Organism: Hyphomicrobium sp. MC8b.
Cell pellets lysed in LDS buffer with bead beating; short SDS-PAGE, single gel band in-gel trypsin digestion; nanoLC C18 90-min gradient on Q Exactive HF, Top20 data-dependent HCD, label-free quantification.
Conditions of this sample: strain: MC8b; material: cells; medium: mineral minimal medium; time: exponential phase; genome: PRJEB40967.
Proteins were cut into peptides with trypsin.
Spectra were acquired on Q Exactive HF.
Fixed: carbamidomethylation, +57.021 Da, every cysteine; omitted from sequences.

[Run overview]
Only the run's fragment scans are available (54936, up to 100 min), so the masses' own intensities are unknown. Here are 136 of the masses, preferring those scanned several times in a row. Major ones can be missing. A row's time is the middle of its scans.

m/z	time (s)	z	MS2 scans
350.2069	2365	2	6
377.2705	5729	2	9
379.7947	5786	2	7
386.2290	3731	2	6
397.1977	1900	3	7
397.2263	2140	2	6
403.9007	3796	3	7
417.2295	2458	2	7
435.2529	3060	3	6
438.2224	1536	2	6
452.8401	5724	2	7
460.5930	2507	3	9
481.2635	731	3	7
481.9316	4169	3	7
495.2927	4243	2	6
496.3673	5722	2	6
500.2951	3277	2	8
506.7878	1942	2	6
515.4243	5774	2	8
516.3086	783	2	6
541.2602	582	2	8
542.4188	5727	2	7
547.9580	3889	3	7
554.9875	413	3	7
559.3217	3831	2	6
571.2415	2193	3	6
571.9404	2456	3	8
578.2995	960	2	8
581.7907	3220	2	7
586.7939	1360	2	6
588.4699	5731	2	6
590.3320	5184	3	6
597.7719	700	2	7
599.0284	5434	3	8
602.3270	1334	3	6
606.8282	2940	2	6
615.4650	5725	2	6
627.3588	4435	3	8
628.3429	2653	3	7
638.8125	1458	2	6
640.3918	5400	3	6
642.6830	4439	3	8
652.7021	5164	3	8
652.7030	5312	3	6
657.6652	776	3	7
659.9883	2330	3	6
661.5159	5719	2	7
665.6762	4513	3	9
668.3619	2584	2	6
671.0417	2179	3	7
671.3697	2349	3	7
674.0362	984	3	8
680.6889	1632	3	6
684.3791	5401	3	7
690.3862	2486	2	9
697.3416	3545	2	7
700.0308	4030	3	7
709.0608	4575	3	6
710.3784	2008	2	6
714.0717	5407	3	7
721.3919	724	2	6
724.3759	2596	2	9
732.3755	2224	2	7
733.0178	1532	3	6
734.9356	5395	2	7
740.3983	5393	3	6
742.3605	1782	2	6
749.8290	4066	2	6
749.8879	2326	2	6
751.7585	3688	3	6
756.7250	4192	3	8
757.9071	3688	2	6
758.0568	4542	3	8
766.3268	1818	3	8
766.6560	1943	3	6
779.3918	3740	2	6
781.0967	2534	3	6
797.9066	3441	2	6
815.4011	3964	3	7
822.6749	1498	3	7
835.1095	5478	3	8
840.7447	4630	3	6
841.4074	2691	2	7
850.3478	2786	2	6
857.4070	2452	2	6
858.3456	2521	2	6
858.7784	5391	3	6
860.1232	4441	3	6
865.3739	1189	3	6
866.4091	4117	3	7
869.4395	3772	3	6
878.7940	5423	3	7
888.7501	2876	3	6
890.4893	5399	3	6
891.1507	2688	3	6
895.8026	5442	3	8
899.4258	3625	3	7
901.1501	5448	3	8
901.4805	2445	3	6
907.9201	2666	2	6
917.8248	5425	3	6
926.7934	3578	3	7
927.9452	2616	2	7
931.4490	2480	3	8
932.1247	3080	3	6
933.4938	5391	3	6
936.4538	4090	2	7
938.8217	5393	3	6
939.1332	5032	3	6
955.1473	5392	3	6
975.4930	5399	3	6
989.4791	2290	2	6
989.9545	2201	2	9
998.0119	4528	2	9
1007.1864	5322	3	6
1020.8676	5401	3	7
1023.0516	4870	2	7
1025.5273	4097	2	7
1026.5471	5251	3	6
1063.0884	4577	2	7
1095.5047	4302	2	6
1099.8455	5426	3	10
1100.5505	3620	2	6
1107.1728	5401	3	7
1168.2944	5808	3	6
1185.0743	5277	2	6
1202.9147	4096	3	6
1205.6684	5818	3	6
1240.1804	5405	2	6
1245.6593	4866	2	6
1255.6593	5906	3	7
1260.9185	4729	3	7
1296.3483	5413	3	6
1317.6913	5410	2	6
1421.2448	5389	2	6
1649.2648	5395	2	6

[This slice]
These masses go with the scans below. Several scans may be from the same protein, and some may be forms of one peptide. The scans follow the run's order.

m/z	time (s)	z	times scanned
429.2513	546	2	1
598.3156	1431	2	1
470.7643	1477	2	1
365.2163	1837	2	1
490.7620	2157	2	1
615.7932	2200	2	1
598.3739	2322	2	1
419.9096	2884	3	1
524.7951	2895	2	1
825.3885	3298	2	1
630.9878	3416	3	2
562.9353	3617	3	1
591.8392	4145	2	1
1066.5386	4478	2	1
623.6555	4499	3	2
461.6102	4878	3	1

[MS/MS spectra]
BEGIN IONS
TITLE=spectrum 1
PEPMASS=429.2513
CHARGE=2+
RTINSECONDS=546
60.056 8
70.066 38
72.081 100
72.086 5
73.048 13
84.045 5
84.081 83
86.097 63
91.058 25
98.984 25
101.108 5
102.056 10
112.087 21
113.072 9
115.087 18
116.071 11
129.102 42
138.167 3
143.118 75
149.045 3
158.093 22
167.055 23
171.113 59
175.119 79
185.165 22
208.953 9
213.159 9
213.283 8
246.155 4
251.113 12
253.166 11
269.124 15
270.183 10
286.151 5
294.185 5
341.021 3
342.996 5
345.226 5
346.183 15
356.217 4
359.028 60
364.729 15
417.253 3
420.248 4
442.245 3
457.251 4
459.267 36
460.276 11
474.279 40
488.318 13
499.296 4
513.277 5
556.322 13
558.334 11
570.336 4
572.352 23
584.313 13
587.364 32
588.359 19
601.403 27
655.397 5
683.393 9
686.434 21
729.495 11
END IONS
Top candidate: ERLNAVR (secure, 99%)
Source protein: Sec translocon accessory complex subunit YajC (SAMN04488557_1812, A0A1I7NEE4, Hyphomicrobium facile)
Fragment annotation:
mz,ion
175.12,y1
345.23,y3
459.27,y4
572.35,y5
364.73,y6^2
286.15,b2
513.28,b4
584.31,b5
158.09,y1-NH3
442.25,y4-NH3
356.22,y6-NH3^2
269.12,b2-NH3
102.06,a1
556.32,a5
420.25,parent-H2O^2
72.08,immonium V
84.05,immonium E-H2O
86.10,immonium L/I
112.09,immonium R-NH3

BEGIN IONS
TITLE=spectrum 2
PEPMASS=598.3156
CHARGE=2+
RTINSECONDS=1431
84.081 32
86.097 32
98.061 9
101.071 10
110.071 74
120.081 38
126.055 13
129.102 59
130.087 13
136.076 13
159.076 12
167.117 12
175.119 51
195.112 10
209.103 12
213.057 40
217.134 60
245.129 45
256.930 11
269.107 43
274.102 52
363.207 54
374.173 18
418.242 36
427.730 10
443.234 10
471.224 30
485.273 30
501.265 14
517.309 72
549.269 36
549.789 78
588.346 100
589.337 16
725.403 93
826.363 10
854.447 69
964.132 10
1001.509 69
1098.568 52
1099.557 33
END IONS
Top candidate: PPFEHAVAATR (secure, 99%)
Source protein: Protein serine/threonine phosphatase (HYPDE_38873, N0B752, Hyphomicrobium denitrificans)
Fragment annotation:
mz,ion
175.12,y1
418.24,y4
517.31,y5
588.35,y6
725.40,y7
363.21,y7^2
854.45,y8
427.73,y8^2
1001.51,y9
501.27,y9^2
1098.57,y10
549.79,y10^2
195.11,b2
471.22,b4
167.12,a2
209.10,internal HA
217.13,internal PF-CO
245.13,internal PF
374.17,internal PFE
110.07,immonium H
120.08,immonium F

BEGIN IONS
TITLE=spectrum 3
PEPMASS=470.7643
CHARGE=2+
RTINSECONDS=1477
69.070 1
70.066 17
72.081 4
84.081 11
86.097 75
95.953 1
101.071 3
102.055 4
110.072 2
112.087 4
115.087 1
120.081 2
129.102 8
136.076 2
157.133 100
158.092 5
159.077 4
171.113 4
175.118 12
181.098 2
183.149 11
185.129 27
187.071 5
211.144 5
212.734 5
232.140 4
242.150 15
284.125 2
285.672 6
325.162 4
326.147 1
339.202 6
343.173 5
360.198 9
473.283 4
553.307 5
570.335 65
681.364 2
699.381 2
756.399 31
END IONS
Top candidate: AIGEPIQGR (secure, 99%)
Source protein: 2-polyprenylphenol 6-hydroxylase (HYPDE_41813, N0B8V4, Hyphomicrobium denitrificans)
Fragment annotation:
mz,ion
175.12,y1
232.14,y2
360.20,y3
473.28,y4
570.34,y5
285.67,y5^2
699.38,y6
756.40,y7
185.13,b2
242.15,b3
158.09,y1-NH3
343.17,y3-NH3
553.31,y5-NH3
681.36,y6-H2O
157.13,a2
159.08,internal GE-CO
171.11,internal IG
183.15,internal PI-CO
187.07,internal GE
211.14,internal PI
284.13,internal GEP
339.20,internal PIQ
70.07,immonium P
86.10,immonium L/I
101.07,immonium Q
102.06,immonium E
112.09,immonium R-NH3

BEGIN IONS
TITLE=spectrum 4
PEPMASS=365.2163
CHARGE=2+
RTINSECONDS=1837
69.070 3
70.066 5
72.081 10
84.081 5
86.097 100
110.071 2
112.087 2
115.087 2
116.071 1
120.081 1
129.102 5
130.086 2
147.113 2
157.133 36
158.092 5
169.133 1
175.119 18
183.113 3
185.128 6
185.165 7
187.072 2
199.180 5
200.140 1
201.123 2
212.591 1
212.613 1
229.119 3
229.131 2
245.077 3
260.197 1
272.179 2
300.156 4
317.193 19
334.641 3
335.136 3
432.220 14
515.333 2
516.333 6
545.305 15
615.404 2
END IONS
Top candidate: AIIDAAR (uncertain, 45%); else ALLDAAR (uncertain, 45%)
The I/L forms fit the peaks equally well.
Source protein: ATP-dependent helicase Lhr and Lhr-like helicase (SAMN04488557_0691, A0A1I7MXS7, Hyphomicrobium facile)
Fragment annotation (best match):
mz,ion
175.12,y1
317.19,y3
432.22,y4
545.31,y5
185.13,b2
158.09,y1-NH3
229.13,y2-NH3
157.13,a2
187.07,internal DA
201.12,internal ID-CO
229.12,internal ID
300.16,internal IDA
86.10,immonium L/I
112.09,immonium R-NH3

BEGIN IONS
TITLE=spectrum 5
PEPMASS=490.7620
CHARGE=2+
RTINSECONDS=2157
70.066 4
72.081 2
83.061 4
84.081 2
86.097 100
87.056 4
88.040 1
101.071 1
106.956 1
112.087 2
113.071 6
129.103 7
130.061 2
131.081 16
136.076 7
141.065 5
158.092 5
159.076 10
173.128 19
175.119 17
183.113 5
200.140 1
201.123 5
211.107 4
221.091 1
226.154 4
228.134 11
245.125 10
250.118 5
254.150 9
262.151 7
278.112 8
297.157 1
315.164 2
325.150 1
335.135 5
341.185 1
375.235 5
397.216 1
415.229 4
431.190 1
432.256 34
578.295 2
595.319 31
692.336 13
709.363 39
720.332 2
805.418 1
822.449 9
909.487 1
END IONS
Top candidate: ASLNYGLSR (secure, 99%)
Source protein: Isocitrate dehydrogenase [NADP] (SAMN04488557_1173, A0A1I7N371, Hyphomicrobium facile)
Fragment annotation:
mz,ion
175.12,y1
262.15,y2
375.24,y3
432.26,y4
595.32,y5
709.36,y6
822.45,y7
909.49,y8
159.08,b2
158.09,y1-NH3
245.13,y2-NH3
415.23,y4-NH3
578.30,y5-NH3
692.34,y6-NH3
805.42,y7-NH3
141.07,b2-H2O
254.15,b3-H2O
131.08,a2
173.13,internal SL-CO
183.11,internal SL-H2O
200.14,internal LN-CO
201.12,internal SL
221.09,internal YG
228.13,internal LN
250.12,internal NY-CO
278.11,internal NY
297.16,internal SLN-H2O
315.16,internal SLN
335.14,internal NYG
86.10,immonium L/I
87.06,immonium N
112.09,immonium R-NH3
136.08,immonium Y

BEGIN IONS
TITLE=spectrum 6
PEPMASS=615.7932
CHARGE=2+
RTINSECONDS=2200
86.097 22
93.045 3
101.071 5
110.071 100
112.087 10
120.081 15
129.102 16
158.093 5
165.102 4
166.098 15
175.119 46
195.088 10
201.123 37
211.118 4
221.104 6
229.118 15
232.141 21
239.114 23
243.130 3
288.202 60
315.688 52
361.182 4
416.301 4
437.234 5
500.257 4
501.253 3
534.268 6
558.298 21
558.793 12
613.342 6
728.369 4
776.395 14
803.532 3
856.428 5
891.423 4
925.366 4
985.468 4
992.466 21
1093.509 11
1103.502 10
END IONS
Top candidate: HTTDLEMDLR (secure, 99%)
Source protein: 2-polyprenylphenol 6-hydroxylase (HYPDE_41813, N0B8V4, Hyphomicrobium denitrificans)
Fragment annotation:
mz,ion
175.12,y1
288.20,y2
534.27,y4
776.40,y6
891.42,y7
992.47,y8
1093.51,y9
239.11,b2
158.09,y1-NH3
221.10,b2-H2O
925.37,b8-H2O
211.12,a2
201.12,internal DL-CO
229.12,internal DL
86.10,immonium L/I
110.07,immonium H
112.09,immonium R-NH3

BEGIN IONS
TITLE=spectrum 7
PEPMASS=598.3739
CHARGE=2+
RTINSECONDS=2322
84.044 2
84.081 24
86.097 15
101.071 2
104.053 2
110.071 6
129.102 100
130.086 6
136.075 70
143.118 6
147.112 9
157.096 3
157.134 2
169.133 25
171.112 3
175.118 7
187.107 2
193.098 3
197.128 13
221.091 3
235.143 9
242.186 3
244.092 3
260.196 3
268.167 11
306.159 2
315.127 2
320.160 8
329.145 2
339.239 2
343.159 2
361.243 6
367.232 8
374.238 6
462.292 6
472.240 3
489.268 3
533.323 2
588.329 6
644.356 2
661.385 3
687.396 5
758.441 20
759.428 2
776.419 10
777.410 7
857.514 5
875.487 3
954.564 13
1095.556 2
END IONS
Top candidate: LKPVAVVDNLK (secure, 99%)
Source protein: 2-polyprenylphenol 6-hydroxylase (HYPDE_41813, N0B8V4, Hyphomicrobium denitrificans)
Fragment annotation:
mz,ion
147.11,y1
260.20,y2
374.24,y3
489.27,y4
588.33,y5
687.40,y6
758.44,y7
857.51,y8
954.56,y9
242.19,b2
339.24,b3
129.10,y1-H2O
130.09,y1-NH3
472.24,y4-NH3
533.32,y10-NH3^2
268.17,internal PVA
329.15,internal VDN
343.16,internal DNL
367.23,internal PVAV
84.08,immonium K-NH3
86.10,immonium L/I
Likely co-fragmented peptide: VGYVDQATTLK, 2+, precursor 597.82. Ions: b2 157.10, b3 320.16, y3 361.24, y4 462.29, y6 661.39, y7 776.42, y8 875.49

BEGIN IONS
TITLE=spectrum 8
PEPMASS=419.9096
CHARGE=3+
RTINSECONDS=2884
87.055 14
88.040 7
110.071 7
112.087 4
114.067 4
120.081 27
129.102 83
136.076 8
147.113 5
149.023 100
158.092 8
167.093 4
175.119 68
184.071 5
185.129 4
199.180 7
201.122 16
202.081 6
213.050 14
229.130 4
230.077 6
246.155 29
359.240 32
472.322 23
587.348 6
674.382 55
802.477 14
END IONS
Top candidate: NDILKSDILAR (secure, 99%)
Source protein: DUF262 domain-containing protein (SAMN04488557_0694, A0A1I7MXS4, Hyphomicrobium facile)
Fragment annotation:
mz,ion
175.12,y1
246.16,y2
359.24,y3
472.32,y4
587.35,y5
674.38,y6
802.48,y7
230.08,b2
158.09,y1-NH3
229.13,y2-NH3
213.05,b2-NH3
87.06,a1
202.08,a2
185.13,internal LA
88.04,immonium D
112.09,immonium R-NH3

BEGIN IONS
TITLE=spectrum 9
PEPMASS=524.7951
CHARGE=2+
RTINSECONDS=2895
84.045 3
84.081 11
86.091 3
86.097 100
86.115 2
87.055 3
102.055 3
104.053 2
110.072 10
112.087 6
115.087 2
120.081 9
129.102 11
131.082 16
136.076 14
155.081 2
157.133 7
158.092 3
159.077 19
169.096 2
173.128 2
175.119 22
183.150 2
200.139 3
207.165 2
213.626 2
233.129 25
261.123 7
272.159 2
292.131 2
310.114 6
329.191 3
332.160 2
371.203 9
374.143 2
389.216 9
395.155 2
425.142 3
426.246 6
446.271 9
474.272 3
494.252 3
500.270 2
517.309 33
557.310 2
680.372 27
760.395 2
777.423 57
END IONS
Top candidate: SALPYAGLTR (probable, 85%)
Source protein: ATP-dependent helicase Lhr and Lhr-like helicase (SAMN04488557_0691, A0A1I7MXS7, Hyphomicrobium facile)
Fragment annotation:
mz,ion
175.12,y1
446.27,y4
517.31,y5
680.37,y6
777.42,y7
389.22,y7^2
159.08,b2
272.16,b3
158.09,y1-NH3
760.40,y7-NH3
131.08,a2
233.13,internal PY-CO
261.12,internal PY
292.13,internal YAG
332.16,internal PYA
86.10,immonium L/I
112.09,immonium R-NH3
136.08,immonium Y

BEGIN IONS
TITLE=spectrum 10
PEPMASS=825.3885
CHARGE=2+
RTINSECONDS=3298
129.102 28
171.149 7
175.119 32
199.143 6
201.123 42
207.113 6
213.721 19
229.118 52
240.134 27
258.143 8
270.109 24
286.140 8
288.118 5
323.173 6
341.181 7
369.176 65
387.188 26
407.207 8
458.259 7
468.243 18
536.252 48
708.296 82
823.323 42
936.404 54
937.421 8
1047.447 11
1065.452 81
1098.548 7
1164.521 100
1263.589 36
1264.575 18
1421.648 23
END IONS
Top candidate: VEGTVVELDGDEMTR (secure, 99%)
Source protein: Isocitrate dehydrogenase [NADP] (SAMN04488557_1173, A0A1I7N371, Hyphomicrobium facile)
Fragment annotation:
mz,ion
175.12,y1
407.21,y3
536.25,y4
708.30,y6
823.32,y7
936.40,y8
1065.45,y9
1164.52,y10
1263.59,y11
1421.65,y13
229.12,b2
286.14,b3
387.19,b4
1047.45,y9-H2O
369.18,b4-H2O
468.24,b5-H2O
201.12,a2
258.14,a3
171.15,internal VV-CO
199.14,internal VV
270.11,internal EGT-H2O
288.12,internal EGT

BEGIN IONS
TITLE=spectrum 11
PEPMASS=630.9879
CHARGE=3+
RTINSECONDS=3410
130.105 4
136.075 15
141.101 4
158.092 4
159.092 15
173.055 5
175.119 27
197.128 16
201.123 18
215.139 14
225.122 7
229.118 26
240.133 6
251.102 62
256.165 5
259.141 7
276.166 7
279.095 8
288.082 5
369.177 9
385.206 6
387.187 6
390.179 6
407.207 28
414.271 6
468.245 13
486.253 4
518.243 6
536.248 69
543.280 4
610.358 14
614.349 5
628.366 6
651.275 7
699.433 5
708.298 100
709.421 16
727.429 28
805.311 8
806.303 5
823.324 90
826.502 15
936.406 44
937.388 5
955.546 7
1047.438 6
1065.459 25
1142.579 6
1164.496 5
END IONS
Relative to scan 10, this peptide measures about 241.18 Da heavier. The peaks in common include scan 10's y1, y3, y4, y6, y7, y8 and y9. Shifted by that mass: that scan's b4 to 628.37 (b6 here).
Top candidate: IKVEGTVVELDGDEMTR (secure, 99%)
Source protein: Isocitrate dehydrogenase [NADP] (SAMN04488557_1173, A0A1I7N371, Hyphomicrobium facile)
Fragment annotation:
mz,ion
175.12,y1
276.17,y2
407.21,y3
536.25,y4
651.28,y5
708.30,y6
823.32,y7
936.41,y8
1065.46,y9
628.37,b6
727.43,b7
826.50,b8
955.55,b9
158.09,y1-NH3
259.14,y2-NH3
390.18,y3-NH3
518.24,y4-H2O
805.31,y7-H2O
806.30,y7-NH3
1047.44,y9-H2O
610.36,b6-H2O
709.42,b7-H2O
173.06,internal DG
201.12,internal TV
229.12,internal VE
288.08,internal DGD
387.19,internal VEGT

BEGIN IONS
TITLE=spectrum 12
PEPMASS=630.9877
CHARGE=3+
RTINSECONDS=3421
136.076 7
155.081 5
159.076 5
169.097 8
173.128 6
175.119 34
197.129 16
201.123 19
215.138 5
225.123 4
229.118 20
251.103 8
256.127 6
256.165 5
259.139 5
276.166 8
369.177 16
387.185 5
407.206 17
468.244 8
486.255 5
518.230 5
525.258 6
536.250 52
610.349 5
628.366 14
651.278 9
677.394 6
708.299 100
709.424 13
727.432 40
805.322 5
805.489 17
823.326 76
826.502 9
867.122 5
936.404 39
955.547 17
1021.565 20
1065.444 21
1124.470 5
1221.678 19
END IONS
Same precursor as scan 11 and at about the same time. The peaks in common include that scan's y2, y3, y4, y5, y6, y7, y8 and y9.
Top candidate: IKVEGTVVELDGDEMTR (secure, 99%)
Source protein: Isocitrate dehydrogenase [NADP] (SAMN04488557_1173, A0A1I7N371, Hyphomicrobium facile)
Fragment annotation:
mz,ion
175.12,y1
276.17,y2
407.21,y3
536.25,y4
651.28,y5
708.30,y6
823.33,y7
936.40,y8
1065.44,y9
628.37,b6
727.43,b7
826.50,b8
955.55,b9
259.14,y2-NH3
805.32,y7-H2O
610.35,b6-H2O
709.42,b7-H2O
159.08,internal GT
173.13,internal TV-CO
201.12,internal TV
229.12,internal VE
387.19,internal VEGT

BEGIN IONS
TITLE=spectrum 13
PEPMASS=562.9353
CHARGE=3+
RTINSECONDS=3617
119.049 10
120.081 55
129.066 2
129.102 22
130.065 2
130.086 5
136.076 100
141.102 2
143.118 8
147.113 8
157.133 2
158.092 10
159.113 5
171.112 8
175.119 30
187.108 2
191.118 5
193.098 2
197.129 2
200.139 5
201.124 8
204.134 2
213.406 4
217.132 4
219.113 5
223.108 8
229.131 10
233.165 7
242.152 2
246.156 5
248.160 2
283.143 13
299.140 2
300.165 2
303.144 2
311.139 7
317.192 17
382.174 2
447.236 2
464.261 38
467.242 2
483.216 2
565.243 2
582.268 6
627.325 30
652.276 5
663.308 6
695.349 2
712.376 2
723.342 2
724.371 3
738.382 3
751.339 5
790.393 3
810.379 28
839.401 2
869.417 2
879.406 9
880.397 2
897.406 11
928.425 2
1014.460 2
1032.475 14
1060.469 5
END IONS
Top candidate: FYRDLDSYYFAAR (secure, 99%)
Source protein: 2-polyprenylphenol 6-hydroxylase (HYPDE_41813, N0B8V4, Hyphomicrobium denitrificans)
Fragment annotation:
mz,ion
175.12,y1
246.16,y2
317.19,y3
464.26,y4
627.33,y5
790.39,y6
311.14,b2
467.24,b3
582.27,b4
695.35,b5
810.38,b6
897.41,b7
1060.47,b8
158.09,y1-NH3
229.13,y2-NH3
300.17,y3-NH3
447.24,y4-NH3
565.24,b4-NH3
879.41,b7-H2O
283.14,a2
869.42,a7
1032.48,a8
191.12,internal FA-CO
219.11,internal FA
382.17,internal YFA
120.08,immonium F
136.08,immonium Y

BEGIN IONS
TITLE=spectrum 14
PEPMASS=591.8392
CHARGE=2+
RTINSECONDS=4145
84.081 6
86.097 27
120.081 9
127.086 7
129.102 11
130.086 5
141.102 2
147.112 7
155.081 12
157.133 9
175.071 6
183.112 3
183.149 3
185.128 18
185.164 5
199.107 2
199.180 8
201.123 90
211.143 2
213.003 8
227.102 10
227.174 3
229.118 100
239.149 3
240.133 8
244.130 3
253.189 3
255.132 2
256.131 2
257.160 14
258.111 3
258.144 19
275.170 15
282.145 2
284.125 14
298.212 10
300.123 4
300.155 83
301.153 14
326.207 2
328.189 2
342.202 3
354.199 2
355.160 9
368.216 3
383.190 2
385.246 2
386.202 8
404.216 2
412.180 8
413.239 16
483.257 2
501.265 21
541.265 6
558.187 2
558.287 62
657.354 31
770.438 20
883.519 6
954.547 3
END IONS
Top candidate: no reliable match

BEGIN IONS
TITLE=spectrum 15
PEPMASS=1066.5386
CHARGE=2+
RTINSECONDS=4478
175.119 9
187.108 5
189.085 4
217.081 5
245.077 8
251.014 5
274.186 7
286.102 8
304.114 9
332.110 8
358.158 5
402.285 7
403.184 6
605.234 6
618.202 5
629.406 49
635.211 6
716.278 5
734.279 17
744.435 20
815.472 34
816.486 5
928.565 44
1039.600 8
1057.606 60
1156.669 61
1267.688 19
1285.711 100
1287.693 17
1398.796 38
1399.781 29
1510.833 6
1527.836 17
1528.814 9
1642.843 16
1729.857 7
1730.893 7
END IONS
Top candidate: unidentified

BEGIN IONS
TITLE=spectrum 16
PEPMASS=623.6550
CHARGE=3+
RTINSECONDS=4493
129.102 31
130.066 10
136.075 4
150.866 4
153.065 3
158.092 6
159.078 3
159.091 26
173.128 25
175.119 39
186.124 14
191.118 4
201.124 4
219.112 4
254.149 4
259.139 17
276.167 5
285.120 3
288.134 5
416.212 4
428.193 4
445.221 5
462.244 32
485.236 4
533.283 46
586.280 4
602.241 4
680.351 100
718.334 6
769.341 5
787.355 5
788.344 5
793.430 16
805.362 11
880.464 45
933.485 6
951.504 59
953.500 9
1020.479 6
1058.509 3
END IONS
Top candidate: GKETSTNSIASIFAWTR (secure, 99%)
Source protein: Isocitrate dehydrogenase [NADP] (SAMN04488557_1173, A0A1I7N371, Hyphomicrobium facile)
Fragment annotation:
mz,ion
175.12,y1
276.17,y2
462.24,y3
533.28,y4
680.35,y5
793.43,y6
880.46,y7
951.50,y8
186.12,b2
416.21,b4
718.33,b7
805.36,b8
158.09,y1-NH3
259.14,y2-NH3
445.22,y3-NH3
933.49,y8-H2O
485.24,b5-H2O
586.28,b6-H2O
787.36,b8-H2O
788.34,b8-NH3
1058.51,b11-H2O
173.13,internal SI-CO
191.12,internal FA-CO
201.12,internal SI
219.11,internal FA
288.13,internal WT
159.09,immonium W

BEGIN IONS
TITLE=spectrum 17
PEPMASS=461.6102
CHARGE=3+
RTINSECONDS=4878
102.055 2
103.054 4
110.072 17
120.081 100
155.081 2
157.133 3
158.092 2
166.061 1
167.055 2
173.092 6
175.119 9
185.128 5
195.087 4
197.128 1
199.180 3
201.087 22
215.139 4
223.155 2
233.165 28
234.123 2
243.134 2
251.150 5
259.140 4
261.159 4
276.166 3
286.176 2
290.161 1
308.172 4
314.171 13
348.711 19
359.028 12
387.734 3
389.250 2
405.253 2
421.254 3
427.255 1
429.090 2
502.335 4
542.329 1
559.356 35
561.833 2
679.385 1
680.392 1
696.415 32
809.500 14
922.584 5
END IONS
Top candidate: FLAEILHGLITR (secure, 99%)
Source protein: 2-polyprenylphenol 6-hydroxylase (HYPDE_41813, N0B8V4, Hyphomicrobium denitrificans)
Fragment annotation:
mz,ion
175.12,y1
276.17,y2
389.25,y3
502.34,y4
559.36,y5
696.42,y6
348.71,y6^2
809.50,y7
405.25,y7^2
922.58,y8
561.83,y10^2
261.16,b2
158.09,y1-NH3
259.14,y2-NH3
542.33,y5-NH3
679.39,y6-NH3
233.17,a2
157.13,internal LA-CO
173.09,internal AE-CO
185.13,internal LA
195.09,internal HG
197.13,internal IT-H2O
201.09,internal AE
215.14,internal IT
223.16,internal LH-CO
243.13,internal EI
251.15,internal LH
308.17,internal LHG
314.17,internal LAE
421.25,internal ILHG
427.26,internal LAEI
102.06,immonium E
110.07,immonium H
120.08,immonium F

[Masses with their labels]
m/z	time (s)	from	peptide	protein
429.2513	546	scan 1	ERLNAVR	Sec translocon accessory complex subunit YajC (A0A1I7NEE4)
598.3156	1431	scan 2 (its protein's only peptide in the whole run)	PPFEHAVAATR	Protein serine/threonine phosphatase (N0B752) (rests on one peptide)
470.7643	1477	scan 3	AIGEPIQGR	2-polyprenylphenol 6-hydroxylase (N0B8V4)
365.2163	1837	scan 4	AIIDAAR (I or L uncertain)	ATP-dependent helicase Lhr and Lhr-like helicase (A0A1I7MXS7)
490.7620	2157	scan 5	ASLNYGLSR	Isocitrate dehydrogenase [NADP] (A0A1I7N371)
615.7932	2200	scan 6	HTTDLEMDLR	2-polyprenylphenol 6-hydroxylase (N0B8V4)
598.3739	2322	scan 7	LKPVAVVDNLK	2-polyprenylphenol 6-hydroxylase (N0B8V4)
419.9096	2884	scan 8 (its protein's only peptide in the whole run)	NDILKSDILAR	DUF262 domain-containing protein (A0A1I7MXS4) (rests on one peptide)
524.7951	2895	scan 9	SALPYAGLTR	ATP-dependent helicase Lhr and Lhr-like helicase (A0A1I7MXS7)
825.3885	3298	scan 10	VEGTVVELDGDEMTR	Isocitrate dehydrogenase [NADP] (A0A1I7N371)
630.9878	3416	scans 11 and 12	IKVEGTVVELDGDEMTR	Isocitrate dehydrogenase [NADP] (A0A1I7N371)
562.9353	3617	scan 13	FYRDLDSYYFAAR	2-polyprenylphenol 6-hydroxylase (N0B8V4)
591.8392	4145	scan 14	unknown	-
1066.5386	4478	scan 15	unknown	-
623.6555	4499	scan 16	GKETSTNSIASIFAWTR	Isocitrate dehydrogenase [NADP] (A0A1I7N371)
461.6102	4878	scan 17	FLAEILHGLITR	2-polyprenylphenol 6-hydroxylase (N0B8V4)

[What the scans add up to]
- Scans 3, 6, 7, 13 and 17: 5 peptides of 2-polyprenylphenol 6-hydroxylase (HYPDE_41813, N0B8V4, Hyphomicrobium denitrificans). These scans cover residues 159-171, 183-203, 316-327 and 357-365 of its 520 residues.
- Scans 4 and 9: 2 peptides of ATP-dependent helicase Lhr and Lhr-like helicase (SAMN04488557_0691, A0A1I7MXS7, Hyphomicrobium facile). These scans cover residues 78-84 and 476-485 of its 886 residues.
- Scans 5, 10, 11, 12 and 16: 4 peptides of Isocitrate dehydrogenase [NADP] (SAMN04488557_1173, A0A1I7N371, Hyphomicrobium facile). These scans cover residues 4-20, 193-201 and 320-336 of its 406 residues.